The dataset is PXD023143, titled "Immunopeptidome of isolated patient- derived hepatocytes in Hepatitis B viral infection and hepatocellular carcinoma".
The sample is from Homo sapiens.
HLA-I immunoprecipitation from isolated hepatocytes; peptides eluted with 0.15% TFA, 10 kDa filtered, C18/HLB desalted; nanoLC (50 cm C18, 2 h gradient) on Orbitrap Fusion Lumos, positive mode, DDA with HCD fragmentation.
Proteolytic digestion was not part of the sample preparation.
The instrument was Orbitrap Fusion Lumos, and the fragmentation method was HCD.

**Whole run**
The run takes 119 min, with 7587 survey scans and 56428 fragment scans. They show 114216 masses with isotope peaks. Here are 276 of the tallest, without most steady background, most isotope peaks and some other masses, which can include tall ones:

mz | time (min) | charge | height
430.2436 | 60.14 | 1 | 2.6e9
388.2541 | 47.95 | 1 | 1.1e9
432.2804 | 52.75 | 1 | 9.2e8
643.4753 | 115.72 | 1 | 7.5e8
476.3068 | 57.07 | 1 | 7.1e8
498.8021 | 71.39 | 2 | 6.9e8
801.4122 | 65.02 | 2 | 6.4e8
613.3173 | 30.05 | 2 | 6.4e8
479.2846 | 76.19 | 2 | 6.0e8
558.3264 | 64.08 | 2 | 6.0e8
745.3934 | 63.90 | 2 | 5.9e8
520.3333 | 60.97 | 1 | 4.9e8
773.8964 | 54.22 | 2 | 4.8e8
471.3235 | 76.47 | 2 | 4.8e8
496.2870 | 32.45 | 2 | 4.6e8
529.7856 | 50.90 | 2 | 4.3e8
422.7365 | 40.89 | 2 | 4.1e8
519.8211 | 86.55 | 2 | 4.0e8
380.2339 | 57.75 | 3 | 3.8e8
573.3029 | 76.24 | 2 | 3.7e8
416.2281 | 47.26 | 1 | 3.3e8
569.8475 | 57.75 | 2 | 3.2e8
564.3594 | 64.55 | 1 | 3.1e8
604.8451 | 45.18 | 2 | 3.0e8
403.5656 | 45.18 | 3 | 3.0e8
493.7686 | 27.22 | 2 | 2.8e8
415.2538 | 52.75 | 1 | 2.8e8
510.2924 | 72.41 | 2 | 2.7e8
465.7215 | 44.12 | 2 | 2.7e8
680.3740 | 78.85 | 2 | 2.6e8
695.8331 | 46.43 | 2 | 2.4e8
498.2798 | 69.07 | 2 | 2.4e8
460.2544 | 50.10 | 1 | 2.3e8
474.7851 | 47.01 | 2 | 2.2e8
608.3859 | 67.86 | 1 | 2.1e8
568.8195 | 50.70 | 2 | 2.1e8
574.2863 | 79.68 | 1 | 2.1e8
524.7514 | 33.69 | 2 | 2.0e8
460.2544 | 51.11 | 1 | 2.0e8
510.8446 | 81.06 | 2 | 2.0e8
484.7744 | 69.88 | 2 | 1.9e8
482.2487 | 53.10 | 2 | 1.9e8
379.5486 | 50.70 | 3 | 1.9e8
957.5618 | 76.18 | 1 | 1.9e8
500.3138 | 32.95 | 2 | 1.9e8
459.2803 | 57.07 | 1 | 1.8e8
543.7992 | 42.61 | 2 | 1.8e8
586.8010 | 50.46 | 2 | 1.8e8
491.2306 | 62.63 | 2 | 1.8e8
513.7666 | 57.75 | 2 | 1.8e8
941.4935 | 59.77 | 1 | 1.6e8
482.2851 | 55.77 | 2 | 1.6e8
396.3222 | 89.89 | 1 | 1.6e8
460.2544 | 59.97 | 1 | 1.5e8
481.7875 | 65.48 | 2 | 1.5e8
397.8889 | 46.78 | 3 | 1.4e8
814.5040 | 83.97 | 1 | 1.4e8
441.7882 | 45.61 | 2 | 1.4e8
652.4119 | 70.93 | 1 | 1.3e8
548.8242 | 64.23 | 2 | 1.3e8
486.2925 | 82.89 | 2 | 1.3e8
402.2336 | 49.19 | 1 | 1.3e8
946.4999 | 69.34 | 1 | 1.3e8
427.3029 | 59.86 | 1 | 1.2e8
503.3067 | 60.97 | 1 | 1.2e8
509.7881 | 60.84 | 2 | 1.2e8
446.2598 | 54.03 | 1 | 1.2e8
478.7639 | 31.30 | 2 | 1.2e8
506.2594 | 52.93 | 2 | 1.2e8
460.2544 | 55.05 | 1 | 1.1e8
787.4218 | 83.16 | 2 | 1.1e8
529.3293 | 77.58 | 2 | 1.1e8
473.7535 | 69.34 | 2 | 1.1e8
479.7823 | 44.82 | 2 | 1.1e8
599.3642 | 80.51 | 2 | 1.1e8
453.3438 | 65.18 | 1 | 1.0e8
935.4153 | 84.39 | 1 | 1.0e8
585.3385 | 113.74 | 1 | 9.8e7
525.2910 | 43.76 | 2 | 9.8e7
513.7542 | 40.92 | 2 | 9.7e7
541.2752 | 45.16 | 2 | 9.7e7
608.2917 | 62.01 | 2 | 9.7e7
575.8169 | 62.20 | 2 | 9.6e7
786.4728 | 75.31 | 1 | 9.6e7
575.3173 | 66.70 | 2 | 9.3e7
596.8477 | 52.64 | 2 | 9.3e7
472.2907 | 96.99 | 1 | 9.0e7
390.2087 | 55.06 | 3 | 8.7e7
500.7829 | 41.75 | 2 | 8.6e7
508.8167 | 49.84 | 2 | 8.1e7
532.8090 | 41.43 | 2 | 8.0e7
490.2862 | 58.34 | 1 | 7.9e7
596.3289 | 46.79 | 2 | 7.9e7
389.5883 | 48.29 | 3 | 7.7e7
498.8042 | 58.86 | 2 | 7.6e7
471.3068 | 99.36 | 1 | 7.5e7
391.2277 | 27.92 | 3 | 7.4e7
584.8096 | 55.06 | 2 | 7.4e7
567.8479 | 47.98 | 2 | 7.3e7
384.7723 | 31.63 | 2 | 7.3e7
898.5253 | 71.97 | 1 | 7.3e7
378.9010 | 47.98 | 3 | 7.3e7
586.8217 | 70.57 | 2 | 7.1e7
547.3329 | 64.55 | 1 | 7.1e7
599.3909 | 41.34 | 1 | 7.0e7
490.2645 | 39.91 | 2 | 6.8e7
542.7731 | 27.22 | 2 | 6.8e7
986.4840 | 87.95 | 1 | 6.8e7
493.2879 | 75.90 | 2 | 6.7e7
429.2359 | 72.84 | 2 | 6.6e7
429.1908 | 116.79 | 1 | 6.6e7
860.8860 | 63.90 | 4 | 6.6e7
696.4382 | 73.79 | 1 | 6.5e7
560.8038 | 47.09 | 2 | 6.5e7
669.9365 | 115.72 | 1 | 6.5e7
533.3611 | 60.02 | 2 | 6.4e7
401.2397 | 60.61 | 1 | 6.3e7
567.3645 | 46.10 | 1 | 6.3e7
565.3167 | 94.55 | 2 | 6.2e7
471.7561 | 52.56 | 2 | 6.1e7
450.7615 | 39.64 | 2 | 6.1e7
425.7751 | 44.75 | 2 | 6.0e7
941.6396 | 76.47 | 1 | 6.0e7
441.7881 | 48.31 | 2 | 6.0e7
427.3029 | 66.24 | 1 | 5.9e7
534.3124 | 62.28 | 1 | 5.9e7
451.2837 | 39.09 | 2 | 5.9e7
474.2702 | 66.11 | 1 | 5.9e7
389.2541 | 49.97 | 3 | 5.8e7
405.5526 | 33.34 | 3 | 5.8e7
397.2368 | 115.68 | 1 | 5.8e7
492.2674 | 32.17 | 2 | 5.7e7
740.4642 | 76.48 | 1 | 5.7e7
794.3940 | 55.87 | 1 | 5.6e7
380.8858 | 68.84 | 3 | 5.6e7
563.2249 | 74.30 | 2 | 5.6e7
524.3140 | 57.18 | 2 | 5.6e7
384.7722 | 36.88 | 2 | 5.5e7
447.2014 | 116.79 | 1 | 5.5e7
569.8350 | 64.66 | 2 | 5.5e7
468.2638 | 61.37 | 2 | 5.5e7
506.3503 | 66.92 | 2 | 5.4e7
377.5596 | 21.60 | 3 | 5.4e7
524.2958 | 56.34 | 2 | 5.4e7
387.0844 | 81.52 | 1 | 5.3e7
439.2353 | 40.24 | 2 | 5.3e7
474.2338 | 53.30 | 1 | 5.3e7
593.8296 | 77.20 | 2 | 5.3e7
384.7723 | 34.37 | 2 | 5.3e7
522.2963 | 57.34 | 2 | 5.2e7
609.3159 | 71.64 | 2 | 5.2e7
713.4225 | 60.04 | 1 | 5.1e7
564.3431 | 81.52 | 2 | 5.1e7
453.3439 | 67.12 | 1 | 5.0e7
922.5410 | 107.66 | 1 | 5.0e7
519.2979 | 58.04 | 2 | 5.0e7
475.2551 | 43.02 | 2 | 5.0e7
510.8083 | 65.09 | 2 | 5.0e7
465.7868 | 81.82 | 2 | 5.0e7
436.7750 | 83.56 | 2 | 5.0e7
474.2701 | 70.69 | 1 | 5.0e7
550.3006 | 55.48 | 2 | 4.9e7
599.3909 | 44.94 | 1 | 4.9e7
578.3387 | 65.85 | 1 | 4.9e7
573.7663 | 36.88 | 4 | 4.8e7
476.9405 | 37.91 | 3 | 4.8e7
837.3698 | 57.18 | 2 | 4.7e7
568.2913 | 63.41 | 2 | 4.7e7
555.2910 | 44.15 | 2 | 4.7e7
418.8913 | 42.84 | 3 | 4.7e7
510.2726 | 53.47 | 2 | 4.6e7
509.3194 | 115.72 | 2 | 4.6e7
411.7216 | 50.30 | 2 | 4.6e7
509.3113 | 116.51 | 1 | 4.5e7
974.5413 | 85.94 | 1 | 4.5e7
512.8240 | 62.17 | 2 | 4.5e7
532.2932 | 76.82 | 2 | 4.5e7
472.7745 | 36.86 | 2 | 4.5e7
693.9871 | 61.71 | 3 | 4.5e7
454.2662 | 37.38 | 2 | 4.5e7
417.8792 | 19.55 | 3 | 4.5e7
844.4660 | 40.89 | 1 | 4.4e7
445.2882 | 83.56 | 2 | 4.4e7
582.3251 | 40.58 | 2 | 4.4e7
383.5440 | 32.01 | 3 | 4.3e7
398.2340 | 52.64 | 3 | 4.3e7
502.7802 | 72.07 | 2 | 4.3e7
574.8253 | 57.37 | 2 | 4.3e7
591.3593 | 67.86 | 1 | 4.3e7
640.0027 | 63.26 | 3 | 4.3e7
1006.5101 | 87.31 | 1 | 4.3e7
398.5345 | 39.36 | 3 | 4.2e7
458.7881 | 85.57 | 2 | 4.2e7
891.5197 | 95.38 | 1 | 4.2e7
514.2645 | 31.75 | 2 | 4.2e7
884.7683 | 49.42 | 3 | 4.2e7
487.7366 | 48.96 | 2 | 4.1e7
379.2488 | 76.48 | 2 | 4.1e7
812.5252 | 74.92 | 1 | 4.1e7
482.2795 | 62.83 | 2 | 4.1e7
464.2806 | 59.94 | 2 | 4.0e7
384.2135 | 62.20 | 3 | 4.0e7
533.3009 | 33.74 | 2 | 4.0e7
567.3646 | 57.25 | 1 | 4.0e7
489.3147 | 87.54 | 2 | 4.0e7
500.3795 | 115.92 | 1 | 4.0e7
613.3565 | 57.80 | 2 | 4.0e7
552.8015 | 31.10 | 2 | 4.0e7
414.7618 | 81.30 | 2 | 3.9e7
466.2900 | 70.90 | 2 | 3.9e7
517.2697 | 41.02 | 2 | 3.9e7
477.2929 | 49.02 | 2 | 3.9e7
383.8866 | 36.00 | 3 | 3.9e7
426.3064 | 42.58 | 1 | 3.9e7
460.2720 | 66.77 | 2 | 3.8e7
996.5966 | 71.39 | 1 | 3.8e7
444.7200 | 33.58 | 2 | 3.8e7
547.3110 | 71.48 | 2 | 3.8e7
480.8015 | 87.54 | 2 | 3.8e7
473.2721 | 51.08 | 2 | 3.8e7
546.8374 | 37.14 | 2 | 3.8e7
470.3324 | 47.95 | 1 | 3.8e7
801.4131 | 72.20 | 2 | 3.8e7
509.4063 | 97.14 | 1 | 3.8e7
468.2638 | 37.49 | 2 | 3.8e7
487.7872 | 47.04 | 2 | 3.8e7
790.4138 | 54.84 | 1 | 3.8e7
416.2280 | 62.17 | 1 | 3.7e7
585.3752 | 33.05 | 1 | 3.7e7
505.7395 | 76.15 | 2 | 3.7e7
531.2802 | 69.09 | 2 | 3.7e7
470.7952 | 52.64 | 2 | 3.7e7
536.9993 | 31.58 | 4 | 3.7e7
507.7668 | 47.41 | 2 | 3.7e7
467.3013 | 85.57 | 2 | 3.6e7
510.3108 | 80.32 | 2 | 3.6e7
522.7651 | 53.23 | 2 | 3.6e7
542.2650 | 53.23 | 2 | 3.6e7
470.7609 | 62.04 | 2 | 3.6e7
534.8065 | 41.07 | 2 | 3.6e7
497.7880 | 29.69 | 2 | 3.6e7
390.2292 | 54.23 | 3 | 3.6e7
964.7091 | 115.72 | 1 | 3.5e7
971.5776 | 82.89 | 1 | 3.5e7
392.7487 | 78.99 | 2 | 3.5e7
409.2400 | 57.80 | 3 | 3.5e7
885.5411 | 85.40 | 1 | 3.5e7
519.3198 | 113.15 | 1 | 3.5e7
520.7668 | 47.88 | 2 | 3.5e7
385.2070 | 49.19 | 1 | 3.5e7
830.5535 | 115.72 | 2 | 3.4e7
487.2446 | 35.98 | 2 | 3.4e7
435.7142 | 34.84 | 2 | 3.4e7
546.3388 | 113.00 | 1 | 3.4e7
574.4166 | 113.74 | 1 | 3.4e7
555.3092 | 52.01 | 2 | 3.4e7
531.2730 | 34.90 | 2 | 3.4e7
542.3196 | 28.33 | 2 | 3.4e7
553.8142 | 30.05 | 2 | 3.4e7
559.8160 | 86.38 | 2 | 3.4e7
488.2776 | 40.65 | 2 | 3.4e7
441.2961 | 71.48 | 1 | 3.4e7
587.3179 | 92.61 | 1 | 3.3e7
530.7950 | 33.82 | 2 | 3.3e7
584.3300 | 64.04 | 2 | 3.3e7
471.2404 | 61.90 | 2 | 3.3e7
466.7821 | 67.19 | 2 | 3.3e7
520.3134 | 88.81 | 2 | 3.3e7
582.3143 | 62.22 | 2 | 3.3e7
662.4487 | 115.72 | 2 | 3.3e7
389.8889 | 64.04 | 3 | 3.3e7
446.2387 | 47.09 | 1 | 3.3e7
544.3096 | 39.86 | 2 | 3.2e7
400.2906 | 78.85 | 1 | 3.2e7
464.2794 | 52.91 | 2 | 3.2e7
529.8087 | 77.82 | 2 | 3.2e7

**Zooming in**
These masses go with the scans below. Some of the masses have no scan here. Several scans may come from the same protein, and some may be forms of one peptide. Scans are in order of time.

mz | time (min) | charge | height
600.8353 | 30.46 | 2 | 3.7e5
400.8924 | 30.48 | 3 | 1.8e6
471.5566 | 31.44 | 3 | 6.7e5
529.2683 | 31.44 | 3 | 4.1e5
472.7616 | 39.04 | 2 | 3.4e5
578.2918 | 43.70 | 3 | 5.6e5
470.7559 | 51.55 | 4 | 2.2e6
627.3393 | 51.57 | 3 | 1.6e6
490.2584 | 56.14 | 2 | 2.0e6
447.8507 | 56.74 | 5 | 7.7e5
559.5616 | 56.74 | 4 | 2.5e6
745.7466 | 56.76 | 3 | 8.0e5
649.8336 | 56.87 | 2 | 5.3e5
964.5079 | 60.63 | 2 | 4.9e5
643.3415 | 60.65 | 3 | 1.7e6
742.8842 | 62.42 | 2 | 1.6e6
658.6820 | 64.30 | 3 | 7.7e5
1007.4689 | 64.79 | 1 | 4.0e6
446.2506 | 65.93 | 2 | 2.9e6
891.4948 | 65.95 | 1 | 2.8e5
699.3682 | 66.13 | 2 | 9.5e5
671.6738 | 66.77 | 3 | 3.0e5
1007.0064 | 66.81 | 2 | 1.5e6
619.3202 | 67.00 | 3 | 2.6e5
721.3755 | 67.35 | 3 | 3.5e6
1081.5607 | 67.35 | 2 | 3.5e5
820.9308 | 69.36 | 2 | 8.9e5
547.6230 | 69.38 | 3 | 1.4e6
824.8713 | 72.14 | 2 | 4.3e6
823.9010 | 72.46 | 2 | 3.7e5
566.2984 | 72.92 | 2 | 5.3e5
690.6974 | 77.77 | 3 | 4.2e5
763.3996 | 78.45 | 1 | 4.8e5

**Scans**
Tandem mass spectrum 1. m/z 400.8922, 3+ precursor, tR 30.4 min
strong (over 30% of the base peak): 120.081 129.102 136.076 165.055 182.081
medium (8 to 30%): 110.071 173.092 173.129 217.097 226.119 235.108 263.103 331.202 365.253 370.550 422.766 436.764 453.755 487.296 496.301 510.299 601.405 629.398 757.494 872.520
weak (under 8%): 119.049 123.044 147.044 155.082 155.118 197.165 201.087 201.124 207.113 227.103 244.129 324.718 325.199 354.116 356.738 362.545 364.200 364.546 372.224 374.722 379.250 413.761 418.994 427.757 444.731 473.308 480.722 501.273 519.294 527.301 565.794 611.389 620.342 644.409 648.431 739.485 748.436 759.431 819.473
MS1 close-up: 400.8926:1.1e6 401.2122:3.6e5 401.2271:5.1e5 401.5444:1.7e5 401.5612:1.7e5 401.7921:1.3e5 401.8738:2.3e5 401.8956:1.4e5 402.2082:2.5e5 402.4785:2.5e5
Best match: FDKKTKASLY
Conf.: 99%
From: Hydroxymethylglutaryl-CoA synthase, mitochondrial (HMGCS2, P54868)
Peaks accounted for: 120.081: Imm-F | 136.076: Imm-Y | 173.129: SL-CO internal | 182.081: y1+ | 201.124: SL internal | 235.108: a2+ | 244.129: DK internal | 263.103: b2+ | 372.224: DKK internal | 374.722: b6++ | 453.755: b8++ | 510.299: b9++ | 519.294: b4+ | 527.301: y9++ | 620.342: b5+ | 748.436: b6+ | 819.473: b7+

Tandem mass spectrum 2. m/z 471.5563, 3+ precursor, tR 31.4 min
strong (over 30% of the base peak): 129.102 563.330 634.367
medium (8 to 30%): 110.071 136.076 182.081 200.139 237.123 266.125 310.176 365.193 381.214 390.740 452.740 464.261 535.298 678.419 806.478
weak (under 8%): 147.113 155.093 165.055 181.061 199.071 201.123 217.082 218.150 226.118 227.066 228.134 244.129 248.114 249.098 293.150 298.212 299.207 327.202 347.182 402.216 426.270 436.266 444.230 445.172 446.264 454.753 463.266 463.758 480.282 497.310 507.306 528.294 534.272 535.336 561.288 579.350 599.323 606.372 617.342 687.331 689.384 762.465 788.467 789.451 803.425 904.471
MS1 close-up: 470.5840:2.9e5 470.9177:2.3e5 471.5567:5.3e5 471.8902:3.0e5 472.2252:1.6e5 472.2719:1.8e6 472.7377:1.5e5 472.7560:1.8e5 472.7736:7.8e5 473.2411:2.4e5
Best match: EDTYTNKDLDKA
Conf.: 90%
From: Hydroxymethylglutaryl-CoA synthase, mitochondrial (HMGCS2, P54868)
Peaks accounted for: 136.076: Imm-Y | 200.139: y2-H2O+ | 201.123: y2-NH3+ | 217.082: a2+ | 218.150: y2+ | 227.066: b2-H2O+ | 402.216: y7++ | 444.230: y8-NH3++ | 446.264: y4+ | 452.740: y8++ | 534.272: y9++ | 561.288: y5+ | 689.384: y6+ | 803.425: y7+ | 904.471: y8+
Another precursor seems to contribute: HQVVVAKY/2 at m/z 472.27, with 182.081: y1+ | 266.125: b2+ | 310.176: y2+ | 365.193: b3+ | 381.214: y3+ | 464.261: b4+ | 480.282: y4+ | 563.330: b5+ | 579.350: y5+ | 634.367: b6+ | 678.419: y6+ | 762.465: b7+ | 806.478: y7+

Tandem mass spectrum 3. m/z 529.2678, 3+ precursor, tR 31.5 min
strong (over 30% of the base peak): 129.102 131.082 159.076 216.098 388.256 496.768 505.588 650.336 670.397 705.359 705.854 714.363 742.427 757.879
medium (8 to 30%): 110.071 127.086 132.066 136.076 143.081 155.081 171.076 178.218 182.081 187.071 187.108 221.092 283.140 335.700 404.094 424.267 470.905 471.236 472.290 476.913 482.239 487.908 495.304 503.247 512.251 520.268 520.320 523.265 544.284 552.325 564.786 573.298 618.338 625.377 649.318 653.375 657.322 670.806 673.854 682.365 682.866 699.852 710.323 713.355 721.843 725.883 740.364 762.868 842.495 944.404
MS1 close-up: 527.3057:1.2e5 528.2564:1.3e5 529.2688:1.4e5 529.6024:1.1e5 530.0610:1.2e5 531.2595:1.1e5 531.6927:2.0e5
Best match: ASQDM(ox)FDKKTKASL
Conf.: 90%
From: Hydroxymethylglutaryl-CoA synthase, mitochondrial (HMGCS2, P54868)
Peaks accounted for: 131.082: a2+ | 159.076: b2+ | 388.256: y7++ | 505.588: y13+++ | 523.265: p-H2O+++ | 618.338: y11-CH4SO++ | 650.336: y11++ | 682.365: y12-CH4SO++ | 682.866: y12-CH4SO++ 13C | 705.359: y12-H2O++ | 705.854: y12-NH3++ | 714.363: y12++ | 725.883: y13-CH4SO++ | 757.879: y13++

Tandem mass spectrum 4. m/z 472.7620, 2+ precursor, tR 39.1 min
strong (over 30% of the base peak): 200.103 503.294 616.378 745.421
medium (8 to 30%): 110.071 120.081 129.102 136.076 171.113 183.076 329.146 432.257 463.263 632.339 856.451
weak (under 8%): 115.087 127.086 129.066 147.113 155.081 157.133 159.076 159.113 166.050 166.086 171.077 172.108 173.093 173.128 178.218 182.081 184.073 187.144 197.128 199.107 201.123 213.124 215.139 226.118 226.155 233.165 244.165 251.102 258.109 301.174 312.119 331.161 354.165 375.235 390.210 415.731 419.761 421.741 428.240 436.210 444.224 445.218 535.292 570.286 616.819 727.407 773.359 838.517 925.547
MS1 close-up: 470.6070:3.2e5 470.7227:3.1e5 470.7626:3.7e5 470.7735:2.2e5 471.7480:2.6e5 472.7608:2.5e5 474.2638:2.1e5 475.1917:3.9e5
Best match: AQELAGSRI
Conf.: 99%
From: Hydroxymethylglutaryl-CoA synthase, mitochondrial (HMGCS2, P54868)
Peaks accounted for: 129.066: AG internal | 172.108: a2+ | 183.076: b2-NH3+ | 200.103: b2+ | 258.109: QE internal | 312.119: b3-NH3+ | 329.146: b3+ | 375.235: y3+ | 428.240: y8-H2O++ | 432.257: y4+ | 503.294: y5+ | 570.286: b6+ | 616.378: y6+ | 727.407: y7-H2O+ | 745.421: y7+ | 856.451: y8-NH3+

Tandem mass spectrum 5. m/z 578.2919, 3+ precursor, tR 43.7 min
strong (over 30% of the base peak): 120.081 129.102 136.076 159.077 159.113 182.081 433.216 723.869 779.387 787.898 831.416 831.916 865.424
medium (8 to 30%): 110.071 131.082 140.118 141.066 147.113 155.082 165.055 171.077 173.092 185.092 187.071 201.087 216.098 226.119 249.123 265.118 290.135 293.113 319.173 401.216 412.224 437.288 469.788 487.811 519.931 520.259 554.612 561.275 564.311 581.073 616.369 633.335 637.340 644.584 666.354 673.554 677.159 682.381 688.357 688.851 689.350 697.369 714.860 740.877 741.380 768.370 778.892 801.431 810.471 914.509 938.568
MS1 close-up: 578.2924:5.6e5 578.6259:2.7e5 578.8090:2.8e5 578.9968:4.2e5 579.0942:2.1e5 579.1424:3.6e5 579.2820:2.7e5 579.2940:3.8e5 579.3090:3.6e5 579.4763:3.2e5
Compared with scan 3, this peptide measures about 147.07 Da heavier. The peaks in common include that scan's b2+. Shifted by that mass, divided by the ion's charge: scan 3's y11++ to 723.869 (y12++ here), y12++ to 787.898 (y13++ here), y13++ to 831.416 (y14++ here), y13+++ to 554.612 (y14+++ here).
Best match: ASQDMFDKKTKASLY
Conf.: 99%
From: Hydroxymethylglutaryl-CoA synthase, mitochondrial (HMGCS2, P54868)
Peaks accounted for: 120.081: Imm-F | 131.082: a2+ | 136.076: Imm-Y | 141.066: b2-H2O+ | 159.077: b2+ | 182.081: y1+ | 469.788: y8++ | 554.612: y14+++ | 666.354: y11++ | 682.381: y6+ | 714.860: y12-H2O++ | 723.869: y12++ | 778.892: y13-H2O++ | 779.387: y13-NH3++ | 787.898: y13++ | 810.471: y7+ | 831.416: y14++ | 831.916: y14++ 13C | 938.568: y8+

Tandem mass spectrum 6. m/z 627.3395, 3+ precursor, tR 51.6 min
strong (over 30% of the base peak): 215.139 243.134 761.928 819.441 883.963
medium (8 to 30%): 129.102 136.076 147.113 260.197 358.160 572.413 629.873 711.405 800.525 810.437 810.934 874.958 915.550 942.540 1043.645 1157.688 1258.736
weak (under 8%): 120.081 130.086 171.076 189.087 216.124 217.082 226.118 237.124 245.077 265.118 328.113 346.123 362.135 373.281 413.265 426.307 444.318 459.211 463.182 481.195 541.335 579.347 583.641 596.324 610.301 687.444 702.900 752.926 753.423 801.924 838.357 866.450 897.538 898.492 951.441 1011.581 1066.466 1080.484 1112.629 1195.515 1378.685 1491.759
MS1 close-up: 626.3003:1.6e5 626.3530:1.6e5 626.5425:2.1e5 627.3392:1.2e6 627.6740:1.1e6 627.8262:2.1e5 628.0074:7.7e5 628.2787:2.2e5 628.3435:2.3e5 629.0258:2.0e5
Best match: LEDTYTNKDLDKALLK
Conf.: 99%
From: Hydroxymethylglutaryl-CoA synthase, mitochondrial (HMGCS2, P54868)
Peaks accounted for: 129.102: y1-H2O+ | 130.086: y1-NH3+ | 136.076: Imm-Y | 147.113: y1+ | 189.087: DT-CO internal | 215.139: a2+ | 217.082: DT internal | 237.124: TY-CO internal | 243.134: b2+ | 245.077: ED internal | 260.197: y2+ | 265.118: TY internal | 328.113: EDT-H2O internal | 346.123: EDT internal | 358.160: b3+ | 373.281: y3+ | 426.307: y4-H2O+ | 444.318: y4+ | 459.211: b4+ | 481.195: DTYT internal | 572.413: y5+ | 579.347: y10++ | 629.873: y11++ | 687.444: y6+ | 711.405: y12++ | 752.926: y13-H2O++ | 753.423: y13-H2O++ 13C | 761.928: y13++ | 800.525: y7+ | 810.437: y14-H2O++ | 810.934: y14-NH3++ | 819.441: y14++ | 874.958: y15-H2O++ | 883.963: y15++ | 897.538: y8-H2O+ | 915.550: y8+ | 1043.645: y9+ | 1080.484: b9+ | 1157.688: y10+ | 1258.736: y11+

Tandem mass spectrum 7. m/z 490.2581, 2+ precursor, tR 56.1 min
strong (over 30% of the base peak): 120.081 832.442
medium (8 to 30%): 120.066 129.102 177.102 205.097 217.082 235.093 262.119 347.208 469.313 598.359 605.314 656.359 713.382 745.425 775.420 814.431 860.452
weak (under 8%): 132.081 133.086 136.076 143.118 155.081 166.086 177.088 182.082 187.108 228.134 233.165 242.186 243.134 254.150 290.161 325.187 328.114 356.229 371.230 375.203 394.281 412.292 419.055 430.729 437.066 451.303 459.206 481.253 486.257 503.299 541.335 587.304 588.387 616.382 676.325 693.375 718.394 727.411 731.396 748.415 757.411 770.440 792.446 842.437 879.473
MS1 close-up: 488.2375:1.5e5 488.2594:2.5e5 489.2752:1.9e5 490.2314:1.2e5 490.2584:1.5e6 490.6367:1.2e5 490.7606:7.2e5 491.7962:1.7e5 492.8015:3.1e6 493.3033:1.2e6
Best match: FGGLKLEDT
Conf.: 99%
From: Hydroxymethylglutaryl-CoA synthase, mitochondrial (HMGCS2, P54868)
Peaks accounted for: 120.066: y1+ | 120.081: Imm-F | 177.102: a2+ | 205.097: b2+ | 217.082: y2-H2O+ | 228.134: GGL internal | 235.093: y2+ | 242.186: LK internal | 243.134: LE internal | 262.119: b3+ | 347.208: a4+ | 356.229: GGLK internal | 371.230: KLE internal | 375.203: b4+ | 412.292: GLKL internal | 430.729: b8++ | 459.206: y4-H2O+ | 481.253: p-H2O++ | 486.257: KLED internal | 503.299: b5+ | 587.304: y5-H2O+ | 588.387: a6+ | 605.314: y5+ | 616.382: b6+ | 718.394: y6+ | 727.411: b7-H2O+ | 745.425: b7+ | 757.411: y7-H2O+ | 775.420: y7+ | 814.431: y8-H2O+ | 832.442: y8+ | 842.437: b8-H2O+ | 860.452: b8+

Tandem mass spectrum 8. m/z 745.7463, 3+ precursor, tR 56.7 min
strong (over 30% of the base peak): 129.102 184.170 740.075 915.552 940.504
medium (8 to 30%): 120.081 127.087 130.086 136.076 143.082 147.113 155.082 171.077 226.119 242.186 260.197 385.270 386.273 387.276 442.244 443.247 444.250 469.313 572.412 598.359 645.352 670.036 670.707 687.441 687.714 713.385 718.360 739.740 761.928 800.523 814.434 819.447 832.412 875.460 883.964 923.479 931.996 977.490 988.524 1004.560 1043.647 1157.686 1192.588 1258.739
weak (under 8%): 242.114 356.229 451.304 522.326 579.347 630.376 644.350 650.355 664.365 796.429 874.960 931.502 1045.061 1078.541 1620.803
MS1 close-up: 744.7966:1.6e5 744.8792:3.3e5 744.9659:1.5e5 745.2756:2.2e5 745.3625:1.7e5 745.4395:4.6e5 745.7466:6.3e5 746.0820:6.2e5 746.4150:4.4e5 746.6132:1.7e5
Relative to scan 6, this peptide measures about 355.22 Da heavier. Recurring here: scan 6's y8+, y9+, y10+, y10++, y11+, y13++, y14++ and y15++. Shifted by that mass: scan 6's b2+ to 598.359 (b6+ here), b3+ to 713.385 (b7+ here), b4+ to 814.434 (b8+ here).
Best match: GGLKLEDTYTNKDLDKALLK
Conf.: 99%
From: Hydroxymethylglutaryl-CoA synthase, mitochondrial (HMGCS2, P54868)
Peaks accounted for: 129.102: y1-H2O+ | 130.086: y1-NH3+ | 136.076: Imm-Y | 147.113: y1+ | 242.186: y2-H2O+ | 260.197: y2+ | 356.229: b4+ | 451.304: b5-H2O+ | 469.313: b5+ | 522.326: y9++ | 572.412: y5+ | 579.347: y10++ | 598.359: b6+ | 670.036: y17+++ | 687.441: y6+ | 713.385: b7+ | 718.360: b13++ | 739.740: p-H2O+++ | 740.075: p-NH3+++ | 761.928: y13++ | 796.429: b8-H2O+ | 800.523: y7+ | 814.434: b8+ | 819.447: y14++ | 832.412: b15++ | 874.960: y15-H2O++ | 875.460: y15-NH3++ | 883.964: y15++ | 915.552: y8+ | 931.502: y16-H2O++ | 940.504: y16++ | 977.490: b9+ | 988.524: b18++ | 1004.560: y17++ | 1043.647: y9+ | 1045.061: b19++ | 1078.541: b10+ | 1157.686: y10+ | 1192.588: b11+ | 1258.739: y11+

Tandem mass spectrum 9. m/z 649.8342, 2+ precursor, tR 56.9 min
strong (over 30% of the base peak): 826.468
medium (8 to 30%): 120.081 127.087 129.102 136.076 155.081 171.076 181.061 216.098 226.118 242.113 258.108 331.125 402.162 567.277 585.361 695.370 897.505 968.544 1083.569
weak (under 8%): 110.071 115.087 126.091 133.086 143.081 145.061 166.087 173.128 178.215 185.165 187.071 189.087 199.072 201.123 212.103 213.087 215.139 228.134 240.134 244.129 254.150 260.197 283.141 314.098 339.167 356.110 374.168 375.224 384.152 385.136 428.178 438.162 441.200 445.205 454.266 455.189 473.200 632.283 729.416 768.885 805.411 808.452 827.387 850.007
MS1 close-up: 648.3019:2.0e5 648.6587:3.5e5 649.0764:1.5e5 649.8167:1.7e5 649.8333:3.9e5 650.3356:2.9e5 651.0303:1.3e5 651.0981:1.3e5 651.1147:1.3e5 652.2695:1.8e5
Best match: SQDAAPGSPLDKL
Conf.: 99%
From: Hydroxymethylglutaryl-CoA synthase, mitochondrial (HMGCS2, P54868)
Peaks accounted for: 115.087: AA-CO internal | 127.087: PG-CO internal | 143.081: AA internal | 145.061: GS internal | 155.081: PG internal | 187.071: DA internal | 199.072: b2-NH3+ | 216.098: b2+ | 226.118: APG internal | 240.134: AAP internal | 242.113: PGS internal | 244.129: DK internal | 258.108: DAA internal | 260.197: y2+ | 314.098: b3-NH3+ | 331.125: b3+ | 339.167: PGSP internal | 374.168: a4+ | 375.224: y3+ | 384.152: b4-H2O+ | 385.136: b4-NH3+ | 402.162: b4+ | 445.205: a5+ | 454.266: PLDK internal | 455.189: b5-H2O+ | 473.200: b5+ | 567.277: PGSPLD internal | 585.361: y5+ | 729.416: y7+ | 808.452: y8-H2O+ | 826.468: y8+ | 897.505: y9+ | 968.544: y10+ | 1083.569: y11+

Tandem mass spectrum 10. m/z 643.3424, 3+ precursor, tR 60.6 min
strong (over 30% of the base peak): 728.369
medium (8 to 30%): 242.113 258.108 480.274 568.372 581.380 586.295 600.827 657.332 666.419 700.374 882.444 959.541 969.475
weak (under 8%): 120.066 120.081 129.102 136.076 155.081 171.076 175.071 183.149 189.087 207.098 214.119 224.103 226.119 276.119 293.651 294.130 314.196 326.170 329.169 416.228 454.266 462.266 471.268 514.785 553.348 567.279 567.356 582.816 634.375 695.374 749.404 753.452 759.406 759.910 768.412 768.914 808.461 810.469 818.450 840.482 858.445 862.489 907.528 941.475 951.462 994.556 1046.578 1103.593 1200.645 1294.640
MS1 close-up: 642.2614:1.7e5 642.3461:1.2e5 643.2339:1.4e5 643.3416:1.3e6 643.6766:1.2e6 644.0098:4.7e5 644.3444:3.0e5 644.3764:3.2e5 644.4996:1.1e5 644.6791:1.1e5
Best match: RVSQDAAPGSPLDKLVSST
Conf.: 99%
From: Hydroxymethylglutaryl-CoA synthase, mitochondrial (HMGCS2, P54868)
Peaks accounted for: 120.066: y1+ | 120.081: b2-NH3++ | 155.081: PG internal | 175.071: SS internal | 189.087: y2-H2O+ | 207.098: y2+ | 224.103: PGS-H2O internal | 226.119: APG internal | 242.113: PGS internal | 258.108: DAA internal | 276.119: y3-H2O+ | 293.651: b5++ | 294.130: y3+ | 326.170: PLD internal | 329.169: b6++ | 454.266: PLDK internal | 471.268: b4+ | 480.274: y9++ | 514.785: y10-H2O++ | 567.279: PGSPLD internal | 586.295: b5+ | 600.827: y12++ | 634.375: y6+ | 657.332: b6+ | 666.419: PLDKLV internal | 700.374: a7+ | 728.369: b7+ | 749.404: y7+ | 759.406: b15-H2O++ | 759.910: b15-H2O++ 13C | 768.412: b15++ | 768.914: b15++ 13C | 862.489: y8+ | 882.444: b9+ | 941.475: a10+ | 951.462: b10-H2O+ | 959.541: y9+ | 969.475: b10+ | 1046.578: y10+ | 1103.593: y11+ | 1200.645: y12+ | 1294.640: b13+

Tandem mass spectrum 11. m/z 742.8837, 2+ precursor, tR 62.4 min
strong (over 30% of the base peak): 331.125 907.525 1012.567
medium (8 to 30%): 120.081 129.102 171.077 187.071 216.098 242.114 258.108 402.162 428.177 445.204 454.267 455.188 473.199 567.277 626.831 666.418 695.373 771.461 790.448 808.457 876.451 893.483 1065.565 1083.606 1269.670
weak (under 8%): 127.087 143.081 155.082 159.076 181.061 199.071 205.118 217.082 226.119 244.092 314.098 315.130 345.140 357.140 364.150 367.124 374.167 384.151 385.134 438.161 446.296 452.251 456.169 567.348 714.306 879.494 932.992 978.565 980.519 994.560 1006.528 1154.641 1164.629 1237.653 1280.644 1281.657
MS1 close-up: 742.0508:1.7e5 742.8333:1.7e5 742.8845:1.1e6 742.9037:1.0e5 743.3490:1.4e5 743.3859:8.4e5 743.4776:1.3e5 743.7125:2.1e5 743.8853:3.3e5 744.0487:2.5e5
Against scan 9, this peptide measures about 186.10 Da heavier. Shared peaks include that scan's b2+, b3+, b4+ and b5+. Moved by the same mass: scan 9's y2+ to 446.296 (y4+ here), y5+ to 771.461 (y7+ here), y8+ to 1012.567 (y10+ here), y9+ to 1083.606 (y11+ here), y10+ to 1154.641 (y12+ here).
Best match: SQDAAPGSPLDKLVS
Conf.: 99%
From: Hydroxymethylglutaryl-CoA synthase, mitochondrial (HMGCS2, P54868)
Peaks accounted for: 127.087: PG-CO internal | 143.081: AA internal | 155.082: PG internal | 159.076: DA-CO internal | 187.071: DA internal | 199.071: b2-NH3+ | 205.118: y2+ | 216.098: b2+ | 226.119: APG internal | 242.114: PGS internal | 244.092: QD internal | 258.108: DAA internal | 314.098: b3-NH3+ | 315.130: QDA internal | 331.125: b3+ | 374.167: a4+ | 384.151: b4-H2O+ | 385.134: b4-NH3+ | 402.162: b4+ | 445.204: a5+ | 446.296: y4+ | 452.251: PGSPL internal | 454.267: PLDK internal | 455.188: b5-H2O+ | 456.169: b5-NH3+ | 473.199: b5+ | 567.277: PGSPLD internal | 567.348: PLDKL internal | 626.831: y13-NH3++ | 666.418: PLDKLV internal | 714.306: b8+ | 771.461: y7+ | 994.560: y10-H2O+ | 1012.567: y10+ | 1083.606: y11+ | 1154.641: y12+ | 1269.670: y13+ | 1280.644: b13+ | 1281.657: b13+ 13C

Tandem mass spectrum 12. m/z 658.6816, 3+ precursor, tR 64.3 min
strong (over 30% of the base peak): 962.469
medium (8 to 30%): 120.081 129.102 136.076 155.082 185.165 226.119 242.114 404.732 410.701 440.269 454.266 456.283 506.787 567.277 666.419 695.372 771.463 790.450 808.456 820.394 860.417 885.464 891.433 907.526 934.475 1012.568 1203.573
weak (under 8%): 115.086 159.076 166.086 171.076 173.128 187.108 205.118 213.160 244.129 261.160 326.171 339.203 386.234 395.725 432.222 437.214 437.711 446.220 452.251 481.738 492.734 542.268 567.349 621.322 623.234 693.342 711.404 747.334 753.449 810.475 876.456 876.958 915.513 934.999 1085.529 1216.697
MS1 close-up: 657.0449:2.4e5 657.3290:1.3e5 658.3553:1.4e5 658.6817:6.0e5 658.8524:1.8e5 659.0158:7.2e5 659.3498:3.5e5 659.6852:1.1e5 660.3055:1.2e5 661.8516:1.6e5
Compared with scan 11, the neutral mass is about 489.27 Da heavier. Recurring here: that scan's y2+, y7+ and y10+. Moved by the same mass: scan 11's b3+ to 820.394 (b7+ here), b4+ to 891.433 (b8+ here), b5+ to 962.469 (b9+ here), b8+ to 1203.573 (b12+ here).
Best match: SFRVSQDAAPGSPLDKLVS
Conf.: 90%
From: Hydroxymethylglutaryl-CoA synthase, mitochondrial (HMGCS2, P54868)
Peaks accounted for: 120.081: Imm-F | 155.082: PG internal | 185.165: LV-CO internal | 187.108: y2-H2O+ | 205.118: y2+ | 213.160: LV internal | 226.119: APG internal | 242.114: PGS internal | 244.129: DK internal | 326.171: PLD internal | 386.234: y7++ | 410.701: b7++ | 437.214: b8-H2O++ | 446.220: b8++ | 452.251: PGSPL internal | 454.266: PLDK internal | 456.283: DKLV internal | 481.738: b9++ | 506.787: y10++ | 567.277: PGSPLD internal | 567.349: PLDKL internal | 666.419: PLDKLV internal | 753.449: y7-H2O+ | 771.463: y7+ | 820.394: b7+ | 876.456: b17-H2O++ | 876.958: b17-NH3++ | 885.464: b17++ | 891.433: b8+ | 915.513: y9+ | 934.475: a9+ | 934.999: b18++ | 962.469: b9+ | 1012.568: y10+ | 1203.573: b12+

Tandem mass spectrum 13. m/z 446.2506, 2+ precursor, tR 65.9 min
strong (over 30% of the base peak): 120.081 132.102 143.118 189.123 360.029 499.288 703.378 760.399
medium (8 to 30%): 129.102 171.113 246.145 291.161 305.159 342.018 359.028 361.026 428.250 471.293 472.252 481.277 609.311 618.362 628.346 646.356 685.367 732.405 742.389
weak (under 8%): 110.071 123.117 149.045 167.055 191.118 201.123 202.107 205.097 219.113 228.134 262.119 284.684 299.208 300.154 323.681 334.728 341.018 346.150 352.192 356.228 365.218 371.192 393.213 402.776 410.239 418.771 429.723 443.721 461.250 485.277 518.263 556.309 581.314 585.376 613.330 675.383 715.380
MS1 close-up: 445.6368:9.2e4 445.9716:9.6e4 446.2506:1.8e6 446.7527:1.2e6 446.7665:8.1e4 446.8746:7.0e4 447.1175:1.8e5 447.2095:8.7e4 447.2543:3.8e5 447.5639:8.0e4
Best match: KGLEAFGGL
Conf.: 99%
From: Hydroxymethylglutaryl-CoA synthase, mitochondrial (HMGCS2, P54868)
Peaks accounted for: 120.081: Imm-F | 132.102: y1+ | 171.113: y2-H2O+ | 189.123: y2+ | 191.118: AF-CO internal | 205.097: FG internal | 219.113: AF internal | 228.134: y3-H2O+ | 246.145: y3+ | 262.119: FGG internal | 299.208: b3+ | 300.154: GLE internal | 323.681: b6++ | 352.192: b7++ | 371.192: GLEA internal | 393.213: y4+ | 410.239: b4-H2O+ | 428.250: b4+ | 471.293: a5+ | 481.277: b5-H2O+ | 499.288: b5+ | 618.362: a6+ | 628.346: b6-H2O+ | 646.356: b6+ | 675.383: a7+ | 685.367: b7-H2O+ | 703.378: b7+ | 732.405: a8+ | 742.389: b8-H2O+ | 760.399: b8+

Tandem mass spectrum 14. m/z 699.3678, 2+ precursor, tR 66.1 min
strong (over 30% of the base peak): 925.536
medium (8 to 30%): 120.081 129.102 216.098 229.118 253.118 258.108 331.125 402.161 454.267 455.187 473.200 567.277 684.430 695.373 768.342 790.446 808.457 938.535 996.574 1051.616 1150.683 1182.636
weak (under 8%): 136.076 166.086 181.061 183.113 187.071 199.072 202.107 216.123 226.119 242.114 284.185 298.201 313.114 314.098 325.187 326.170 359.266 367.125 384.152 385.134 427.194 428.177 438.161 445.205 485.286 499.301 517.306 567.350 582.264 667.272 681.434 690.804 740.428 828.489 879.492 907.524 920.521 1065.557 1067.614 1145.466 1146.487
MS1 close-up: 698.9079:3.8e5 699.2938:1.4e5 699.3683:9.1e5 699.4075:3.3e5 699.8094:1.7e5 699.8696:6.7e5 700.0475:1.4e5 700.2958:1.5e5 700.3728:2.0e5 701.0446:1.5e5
Compared with scan 11, the neutral mass is about 87.03 Da lighter. Shared peaks include scan 11's b2+, b3+, b4+ and b5+. Moved by the same mass: that scan's y4+ to 359.266 (y3+ here), y7+ to 684.430 (y6+ here), y10+ to 925.536 (y9+ here), y11+ to 996.574 (y10+ here), y12+ to 1067.614 (y11+ here).
Best match: SQDAAPGSPLDKLV
Conf.: 99%
From: Hydroxymethylglutaryl-CoA synthase, mitochondrial (HMGCS2, P54868)
Peaks accounted for: 187.071: DA internal | 199.072: b2-NH3+ | 216.098: b2+ | 226.119: APG internal | 229.118: LD internal | 242.114: PGS internal | 258.108: DAA internal | 313.114: b3-H2O+ | 314.098: b3-NH3+ | 326.170: PLD internal | 331.125: b3+ | 359.266: y3+ | 384.152: b4-H2O+ | 385.134: b4-NH3+ | 402.161: b4+ | 445.205: a5+ | 454.267: y9-H2O++ | 455.187: b5-H2O+ | 473.200: b5+ | 567.277: PGSPLD internal | 567.350: PLDKL internal | 684.430: y6+ | 828.489: y8+ | 907.524: y9-H2O+ | 925.536: y9+ | 996.574: y10+ | 1067.614: y11+ | 1182.636: y12+
Another precursor seems to contribute: KVPQVSTPTLVEV/2 at m/z 698.91, with 740.428: b7+ | 938.535: b9+ | 1051.616: b10+ | 1150.683: b11+

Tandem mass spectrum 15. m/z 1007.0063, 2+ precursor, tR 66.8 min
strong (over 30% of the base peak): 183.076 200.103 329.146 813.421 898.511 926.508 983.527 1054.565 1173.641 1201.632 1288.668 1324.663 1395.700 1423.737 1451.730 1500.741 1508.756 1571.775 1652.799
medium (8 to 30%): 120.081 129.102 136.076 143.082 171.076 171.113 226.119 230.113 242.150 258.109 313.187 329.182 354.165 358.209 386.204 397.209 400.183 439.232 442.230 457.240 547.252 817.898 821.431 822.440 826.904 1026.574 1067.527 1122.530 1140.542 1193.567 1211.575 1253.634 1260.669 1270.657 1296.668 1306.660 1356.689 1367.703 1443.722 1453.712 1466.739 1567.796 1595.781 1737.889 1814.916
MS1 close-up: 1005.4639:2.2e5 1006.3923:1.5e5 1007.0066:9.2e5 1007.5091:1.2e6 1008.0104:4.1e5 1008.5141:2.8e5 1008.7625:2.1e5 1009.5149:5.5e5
Relative to scan 4, this peptide measures about 1068.49 Da heavier. The peaks in common include that scan's b2+ and b3+. Moved by the same mass: that scan's y3+ to 1443.722 (y15+ here), y4+ to 1500.741 (y16+ here), y5+ to 1571.775 (y17+ here).
Best match: AQELAGSRIGAFSYGSGLAAS
Conf.: 99%
From: Hydroxymethylglutaryl-CoA synthase, mitochondrial (HMGCS2, P54868)
Peaks accounted for: 120.081: Imm-F | 136.076: Imm-Y | 143.082: AA internal | 171.113: IG internal | 183.076: b2-NH3+ | 200.103: b2+ | 230.113: y3-H2O+ | 242.150: LAG internal | 258.109: QE internal | 313.187: GLAA internal | 329.146: b3+ | 329.182: LAGS internal | 442.230: b4+ | 813.421: b8+ | 817.898: b17-H2O++ | 826.904: b17++ | 898.511: a9+ | 926.508: b9+ | 983.527: b10+ | 1026.574: a11+ | 1054.565: b11+ | 1173.641: a12+ | 1201.632: b12+ | 1260.669: a13+ | 1270.657: b13-H2O+ | 1288.668: b13+ | 1356.689: y14+ | 1423.737: a14+ | 1443.722: y15+ | 1451.730: b14+ | 1500.741: y16+ | 1508.756: b15+ | 1567.796: a16+ | 1571.775: y17+ | 1595.781: b16+ | 1652.799: b17+

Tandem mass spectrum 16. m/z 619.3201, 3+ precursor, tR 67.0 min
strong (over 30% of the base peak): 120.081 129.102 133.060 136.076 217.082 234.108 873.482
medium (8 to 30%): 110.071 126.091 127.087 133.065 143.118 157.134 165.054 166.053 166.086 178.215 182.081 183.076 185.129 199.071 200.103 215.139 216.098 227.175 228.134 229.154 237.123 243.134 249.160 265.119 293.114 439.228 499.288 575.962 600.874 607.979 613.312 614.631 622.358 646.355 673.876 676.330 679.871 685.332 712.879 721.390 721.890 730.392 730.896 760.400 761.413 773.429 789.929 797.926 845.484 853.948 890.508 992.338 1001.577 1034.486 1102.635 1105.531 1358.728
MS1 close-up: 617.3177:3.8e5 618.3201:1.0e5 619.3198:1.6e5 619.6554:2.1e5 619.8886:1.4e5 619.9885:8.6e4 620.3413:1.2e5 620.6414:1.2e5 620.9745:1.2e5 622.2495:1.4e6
Relative to scan 13, this peptide measures about 964.45 Da heavier. The peaks in common include scan 13's b5+, b6+ and b8+.
Best match: KGLEAFGGLKLEDTYTN
Conf.: 99%
From: Hydroxymethylglutaryl-CoA synthase, mitochondrial (HMGCS2, P54868)
Peaks accounted for: 120.081: Imm-F | 133.060: y1+ | 136.076: Imm-Y | 215.139: LE-CO internal | 216.098: y2-H2O+ | 217.082: y2-NH3+ | 228.134: GGL internal | 234.108: y2+ | 237.123: TY-CO internal | 243.134: LE internal | 265.119: TY internal | 499.288: b5+ | 613.312: p-H2O+++ | 622.358: b12++ | 646.355: b6+ | 679.871: b13++ | 721.390: b14-H2O++ | 721.890: b14-H2O++ 13C | 730.392: b14++ | 730.896: b14++ 13C | 760.400: b8+ | 845.484: a9+ | 873.482: b9+ | 1001.577: b10+ | 1358.728: b13+

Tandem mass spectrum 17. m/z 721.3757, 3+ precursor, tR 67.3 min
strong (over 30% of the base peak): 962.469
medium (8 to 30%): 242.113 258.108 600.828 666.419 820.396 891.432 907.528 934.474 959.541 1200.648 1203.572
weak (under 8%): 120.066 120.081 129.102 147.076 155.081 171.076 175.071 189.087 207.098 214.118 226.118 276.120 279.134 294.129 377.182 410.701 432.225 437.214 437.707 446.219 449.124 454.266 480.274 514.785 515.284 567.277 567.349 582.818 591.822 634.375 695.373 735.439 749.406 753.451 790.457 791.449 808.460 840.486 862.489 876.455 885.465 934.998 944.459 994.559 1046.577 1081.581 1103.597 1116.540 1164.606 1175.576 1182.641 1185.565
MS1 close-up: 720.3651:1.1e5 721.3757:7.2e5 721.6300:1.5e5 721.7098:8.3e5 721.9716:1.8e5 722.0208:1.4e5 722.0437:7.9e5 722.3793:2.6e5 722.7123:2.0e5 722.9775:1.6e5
Relative to scan 12, this peptide measures about 188.08 Da heavier. The peaks in common include scan 12's b7+, b7++, b8+, b8++, b9+, b12+, b17++ and b18++. Shifted by that mass, divided by the ion's charge: that scan's y7+ to 959.541 (y9+ here), y7++ to 480.274 (y9++ here), y9+ to 1103.597 (y11+ here), y10+ to 1200.648 (y12+ here), y10++ to 600.828 (y12++ here).
Best match: SFRVSQDAAPGSPLDKLVSST
Conf.: 99%
From: Hydroxymethylglutaryl-CoA synthase, mitochondrial (HMGCS2, P54868)
Peaks accounted for: 120.066: y1+ | 120.081: Imm-F | 147.076: SS-CO internal | 155.081: PG internal | 175.071: SS internal | 189.087: y2-H2O+ | 207.098: y2+ | 226.118: APG internal | 242.113: PGS internal | 258.108: DAA internal | 276.120: y3-H2O+ | 294.129: y3+ | 410.701: b7++ | 437.214: b8-H2O++ | 437.707: b8-NH3++ | 446.219: b8++ | 454.266: PLDK internal | 480.274: y9++ | 514.785: y10-H2O++ | 567.277: PGSPLD internal | 567.349: PLDKL internal | 591.822: y12-H2O++ | 600.828: y12++ | 634.375: y6+ | 666.419: PLDKLV internal | 749.406: y7+ | 820.396: b7+ | 862.489: y8+ | 876.455: b17-H2O++ | 885.465: b17++ | 891.432: b8+ | 934.474: a9+ | 934.998: b18++ | 944.459: b9-H2O+ | 959.541: y9+ | 962.469: b9+ | 1046.577: y10+ | 1103.597: y11+ | 1116.540: b11+ | 1175.576: a12+ | 1182.641: y12-H2O+ | 1185.565: b12-H2O+ | 1200.648: y12+ | 1203.572: b12+

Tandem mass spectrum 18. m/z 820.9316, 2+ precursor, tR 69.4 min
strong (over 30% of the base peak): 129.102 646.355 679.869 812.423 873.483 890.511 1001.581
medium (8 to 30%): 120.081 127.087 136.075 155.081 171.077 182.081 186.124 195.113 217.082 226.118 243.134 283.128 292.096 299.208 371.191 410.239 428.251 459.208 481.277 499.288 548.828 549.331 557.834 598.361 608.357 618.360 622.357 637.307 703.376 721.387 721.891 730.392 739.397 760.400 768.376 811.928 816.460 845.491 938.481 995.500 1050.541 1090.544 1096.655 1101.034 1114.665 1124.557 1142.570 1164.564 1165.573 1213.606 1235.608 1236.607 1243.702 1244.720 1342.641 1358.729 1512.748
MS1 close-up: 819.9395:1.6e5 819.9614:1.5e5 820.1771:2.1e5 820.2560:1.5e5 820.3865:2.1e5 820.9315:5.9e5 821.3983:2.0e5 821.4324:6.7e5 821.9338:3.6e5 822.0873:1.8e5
Against scan 16, the neutral mass is about 215.09 Da lighter. Shared peaks include scan 16's b6+, b8+, b9+, b10+, b12++, b13+, b13++ and b14++.
Best match: KGLEAFGGLKLEDTY
Conf.: 99%
From: Hydroxymethylglutaryl-CoA synthase, mitochondrial (HMGCS2, P54868)
Peaks accounted for: 120.081: Imm-F | 136.075: Imm-Y | 182.081: y1+ | 186.124: b2+ | 217.082: DT internal | 243.134: LE internal | 283.128: y2+ | 299.208: b3+ | 371.191: GLEA internal | 410.239: b4-H2O+ | 428.251: b4+ | 459.208: LEDT internal | 481.277: b5-H2O+ | 499.288: b5+ | 548.828: b11-H2O++ | 549.331: b11-H2O++ 13C | 557.834: b11++ | 618.360: a6+ | 622.357: b12++ | 646.355: b6+ | 679.869: b13++ | 703.376: b7+ | 721.387: b14-H2O++ | 721.891: b14-H2O++ 13C | 730.392: b14++ | 760.400: b8+ | 768.376: y6+ | 811.928: p-H2O++ | 812.423: p-NH3++ | 845.491: a9+ | 873.483: b9+ | 938.481: y8+ | 995.500: y9+ | 1001.581: b10+ | 1096.655: b11-H2O+ | 1114.665: b11+ | 1124.557: y10-H2O+ | 1142.570: y10+ | 1213.606: y11+ | 1243.702: b12+ | 1342.641: y12+ | 1358.729: b13+ | 1512.748: y14+

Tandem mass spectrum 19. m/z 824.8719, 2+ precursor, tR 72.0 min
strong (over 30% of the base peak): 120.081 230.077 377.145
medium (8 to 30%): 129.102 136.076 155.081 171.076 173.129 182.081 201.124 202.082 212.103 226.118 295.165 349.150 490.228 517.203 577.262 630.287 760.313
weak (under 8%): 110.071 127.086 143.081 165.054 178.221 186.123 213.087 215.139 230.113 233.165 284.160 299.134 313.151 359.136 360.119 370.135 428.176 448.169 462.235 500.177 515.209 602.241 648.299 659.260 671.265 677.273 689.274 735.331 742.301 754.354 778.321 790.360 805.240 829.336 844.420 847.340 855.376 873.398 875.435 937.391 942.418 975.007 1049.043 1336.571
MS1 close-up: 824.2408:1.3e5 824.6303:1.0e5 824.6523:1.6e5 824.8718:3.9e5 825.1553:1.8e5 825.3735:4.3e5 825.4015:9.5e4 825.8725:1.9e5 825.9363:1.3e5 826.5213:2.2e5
Best match: NDFLSASSDTQTSLY
Conf.: 99%
From: Hydroxymethylglutaryl-CoA synthase, mitochondrial (HMGCS2, P54868)
Peaks accounted for: 120.081: Imm-F | 136.076: Imm-Y | 173.129: LS-CO internal | 182.081: y1+ | 201.124: LS internal | 202.082: a2+ | 212.103: TQ-H2O internal | 230.077: b2+ | 230.113: TQ internal | 295.165: y2+ | 349.150: a3+ | 359.136: b3-H2O+ | 360.119: b3-NH3+ | 377.145: b3+ | 462.235: a4+ | 490.228: b4+ | 577.262: b5+ | 630.287: b6-H2O+ | 648.299: b6+ | 735.331: b7+ | 937.391: b9+ | 1336.571: b13-H2O+

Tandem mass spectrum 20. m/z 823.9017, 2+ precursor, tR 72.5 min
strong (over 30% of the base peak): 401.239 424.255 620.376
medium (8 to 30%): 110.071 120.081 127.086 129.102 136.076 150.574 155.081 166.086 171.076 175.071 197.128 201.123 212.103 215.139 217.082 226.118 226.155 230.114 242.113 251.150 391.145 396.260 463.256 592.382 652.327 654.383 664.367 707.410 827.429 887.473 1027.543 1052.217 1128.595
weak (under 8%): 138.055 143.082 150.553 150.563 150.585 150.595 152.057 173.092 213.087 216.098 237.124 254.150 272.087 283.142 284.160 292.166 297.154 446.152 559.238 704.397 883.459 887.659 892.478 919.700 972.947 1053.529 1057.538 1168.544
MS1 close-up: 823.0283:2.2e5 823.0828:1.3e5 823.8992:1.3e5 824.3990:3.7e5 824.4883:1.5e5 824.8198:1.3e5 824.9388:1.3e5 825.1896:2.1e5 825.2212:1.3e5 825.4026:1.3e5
Best match: SSDTQTSLYKGLEAF
Conf.: 99%
From: Hydroxymethylglutaryl-CoA synthase, mitochondrial (HMGCS2, P54868)
Peaks accounted for: 120.081: Imm-F | 136.076: Imm-Y | 166.086: y1+ | 175.071: b2+ | 237.124: y2+ | 272.087: b3-H2O+ | 391.145: b4+ | 664.367: y6+ | 827.429: y7+ | 1027.543: y9+ | 1128.595: y10+ | 1168.544: b11+

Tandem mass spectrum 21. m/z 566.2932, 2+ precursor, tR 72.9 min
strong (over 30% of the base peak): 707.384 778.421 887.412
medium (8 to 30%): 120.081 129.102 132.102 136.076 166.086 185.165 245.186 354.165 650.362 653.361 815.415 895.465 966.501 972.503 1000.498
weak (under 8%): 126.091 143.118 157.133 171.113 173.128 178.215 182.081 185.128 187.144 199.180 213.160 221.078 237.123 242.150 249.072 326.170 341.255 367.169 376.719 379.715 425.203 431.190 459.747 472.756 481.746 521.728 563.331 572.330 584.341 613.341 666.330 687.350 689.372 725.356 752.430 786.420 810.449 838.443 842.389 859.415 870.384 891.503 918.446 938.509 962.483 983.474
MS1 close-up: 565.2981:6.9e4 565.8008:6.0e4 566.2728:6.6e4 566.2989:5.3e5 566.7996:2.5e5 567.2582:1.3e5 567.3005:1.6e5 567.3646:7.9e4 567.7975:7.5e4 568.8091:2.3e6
Best match: (pyro)-QELAGSRIGAF
Conf.: 99%
From: Hydroxymethylglutaryl-CoA synthase, mitochondrial (HMGCS2, P54868)
Peaks accounted for: 120.081: Imm-F | 166.086: y1+ | 237.123: y2+ | 242.150: LAG internal | 326.170: a3+ | 354.165: b3+ | 425.203: b4+ | 563.331: y5+ | 650.362: y6+ | 689.372: y7-H2O+ | 707.384: y7+ | 725.356: b7+ | 778.421: y8+ | 810.449: a8+ | 838.443: b8+ | 891.503: y9+ | 895.465: b9+ | 938.509: a10+ | 966.501: b10+

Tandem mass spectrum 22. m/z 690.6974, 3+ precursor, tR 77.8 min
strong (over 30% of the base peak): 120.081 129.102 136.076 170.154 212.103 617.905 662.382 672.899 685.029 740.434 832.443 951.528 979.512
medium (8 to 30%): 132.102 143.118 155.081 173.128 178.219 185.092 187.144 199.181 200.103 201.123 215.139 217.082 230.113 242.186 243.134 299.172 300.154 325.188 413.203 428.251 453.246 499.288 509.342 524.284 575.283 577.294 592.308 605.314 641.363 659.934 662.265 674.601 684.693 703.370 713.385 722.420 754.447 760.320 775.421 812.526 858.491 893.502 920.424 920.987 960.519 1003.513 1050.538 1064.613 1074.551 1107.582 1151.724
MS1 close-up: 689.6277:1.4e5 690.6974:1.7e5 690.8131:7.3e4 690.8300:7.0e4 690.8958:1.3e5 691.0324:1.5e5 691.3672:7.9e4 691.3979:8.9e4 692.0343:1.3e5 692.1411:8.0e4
Relative to scan 7, this peptide measures about 1090.57 Da heavier. Recurring here: scan 7's y5+, y7+ and y8+.
Best match: QTSLYKGLEAFGGLKLEDT
Conf.: 90%
From: Hydroxymethylglutaryl-CoA synthase, mitochondrial (HMGCS2, P54868)
Peaks accounted for: 120.081: Imm-F | 136.076: Imm-Y | 212.103: b2-H2O+ | 217.082: y2-H2O+ | 230.113: b2+ | 300.154: GLE internal | 413.203: b4-NH3+ | 428.251: KGLE internal | 575.283: b5-H2O+ | 605.314: y5+ | 684.693: p-H2O+++ | 685.029: p-NH3+++ | 703.370: b6-H2O+ | 775.421: y7+ | 832.443: y8+ | 920.987: y17++ | 979.512: y9+ | 1003.513: b9-NH3+ | 1050.538: y10+ | 1074.551: b10-NH3+

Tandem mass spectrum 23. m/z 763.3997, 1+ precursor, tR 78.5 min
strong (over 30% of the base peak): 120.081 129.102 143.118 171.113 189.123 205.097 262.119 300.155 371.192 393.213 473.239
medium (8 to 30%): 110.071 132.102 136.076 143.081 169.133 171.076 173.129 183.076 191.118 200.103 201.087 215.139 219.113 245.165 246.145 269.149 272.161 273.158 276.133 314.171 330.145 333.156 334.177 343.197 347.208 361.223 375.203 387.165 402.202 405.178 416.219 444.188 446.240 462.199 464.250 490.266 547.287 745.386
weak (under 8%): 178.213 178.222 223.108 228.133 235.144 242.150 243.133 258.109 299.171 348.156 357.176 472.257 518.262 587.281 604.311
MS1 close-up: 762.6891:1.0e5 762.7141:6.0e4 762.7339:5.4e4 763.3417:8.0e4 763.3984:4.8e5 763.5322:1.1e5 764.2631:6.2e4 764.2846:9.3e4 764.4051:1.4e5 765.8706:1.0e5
Against scan 13, this peptide measures about 128.09 Da lighter. Shared peaks include that scan's y1+, y2+, y3+ and y4+. Shifted by that mass: scan 13's b3+ to 171.113 (b2+ here), b4+ to 300.155 (b3+ here), b5+ to 371.192 (b4+ here), b6+ to 518.262 (b5+ here).
Best match: GLEAFGGL
Conf.: 99%
From: Hydroxymethylglutaryl-CoA synthase, mitochondrial (HMGCS2, P54868)
Peaks accounted for: 120.081: Imm-F | 132.102: y1+ | 143.118: a2+ | 171.113: b2+ | 183.076: EA-H2O internal | 189.123: y2+ | 191.118: AF-CO internal | 201.087: EA internal | 205.097: FG internal | 215.139: LE-CO internal | 219.113: AF internal | 228.133: y3-H2O+ | 243.133: LE internal | 246.145: y3+ | 262.119: FGG internal | 272.161: a3+ | 276.133: AFG internal | 300.155: b3+ | 314.171: LEA internal | 330.145: EAF-H2O internal | 333.156: AFGG internal | 343.197: a4+ | 348.156: EAF internal | 371.192: b4+ | 375.203: y4-H2O+ | 393.213: y4+ | 405.178: EAFG internal | 464.250: y5+ | 490.266: a5+ | 518.262: b5+ | 745.386: p-H2O+

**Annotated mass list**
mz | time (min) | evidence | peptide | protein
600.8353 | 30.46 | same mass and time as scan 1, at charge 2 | FDKKTKASLY | HMGCS2
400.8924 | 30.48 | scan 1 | FDKKTKASLY | HMGCS2
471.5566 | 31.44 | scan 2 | EDTYTNKDLDKA | HMGCS2
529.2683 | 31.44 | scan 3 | ASQDM(ox)FDKKTKASL | HMGCS2
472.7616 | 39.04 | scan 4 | AQELAGSRI | HMGCS2
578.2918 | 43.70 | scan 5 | ASQDMFDKKTKASLY | HMGCS2
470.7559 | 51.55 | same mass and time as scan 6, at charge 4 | LEDTYTNKDLDKALLK | HMGCS2
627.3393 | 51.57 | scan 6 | LEDTYTNKDLDKALLK | HMGCS2
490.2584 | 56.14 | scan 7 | FGGLKLEDT | HMGCS2
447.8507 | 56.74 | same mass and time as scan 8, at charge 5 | GGLKLEDTYTNKDLDKALLK | HMGCS2
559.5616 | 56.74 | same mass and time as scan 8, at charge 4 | GGLKLEDTYTNKDLDKALLK | HMGCS2
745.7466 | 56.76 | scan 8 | GGLKLEDTYTNKDLDKALLK | HMGCS2
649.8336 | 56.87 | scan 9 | SQDAAPGSPLDKL | HMGCS2
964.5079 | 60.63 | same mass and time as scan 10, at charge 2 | RVSQDAAPGSPLDKLVSST | HMGCS2
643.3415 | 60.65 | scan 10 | RVSQDAAPGSPLDKLVSST | HMGCS2
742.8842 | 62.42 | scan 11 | SQDAAPGSPLDKLVS | HMGCS2
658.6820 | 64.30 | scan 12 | SFRVSQDAAPGSPLDKLVS | HMGCS2
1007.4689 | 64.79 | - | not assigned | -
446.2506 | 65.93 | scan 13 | KGLEAFGGL | HMGCS2
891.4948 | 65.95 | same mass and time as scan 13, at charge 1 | KGLEAFGGL | HMGCS2
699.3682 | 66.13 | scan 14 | SQDAAPGSPLDKLV | HMGCS2
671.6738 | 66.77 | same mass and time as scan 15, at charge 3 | AQELAGSRIGAFSYGSGLAAS | HMGCS2
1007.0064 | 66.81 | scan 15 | AQELAGSRIGAFSYGSGLAAS | HMGCS2
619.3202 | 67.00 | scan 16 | KGLEAFGGLKLEDTYTN | HMGCS2
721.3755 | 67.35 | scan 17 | SFRVSQDAAPGSPLDKLVSST | HMGCS2
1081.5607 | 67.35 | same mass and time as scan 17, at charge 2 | SFRVSQDAAPGSPLDKLVSST | HMGCS2
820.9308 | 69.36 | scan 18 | KGLEAFGGLKLEDTY | HMGCS2
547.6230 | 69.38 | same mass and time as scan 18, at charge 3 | KGLEAFGGLKLEDTY | HMGCS2
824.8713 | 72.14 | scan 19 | NDFLSASSDTQTSLY | HMGCS2
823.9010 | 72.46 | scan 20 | SSDTQTSLYKGLEAF | HMGCS2
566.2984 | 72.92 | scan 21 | (pyro)-QELAGSRIGAF | HMGCS2
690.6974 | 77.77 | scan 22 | QTSLYKGLEAFGGLKLEDT | HMGCS2
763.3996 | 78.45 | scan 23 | GLEAFGGL | HMGCS2

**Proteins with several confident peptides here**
- Scans 1, 2, 3, 4, 5, 6, 7, 8, 9, 10, 11, 12, 13, 14, 15, 16, 17, 18, 19, 20, 21, 22 and 23: 23 peptides of Hydroxymethylglutaryl-CoA synthase, mitochondrial (HMGCS2, P54868). These scans cover residues 318-373, 399-419 and 422-442 of its 508 residues.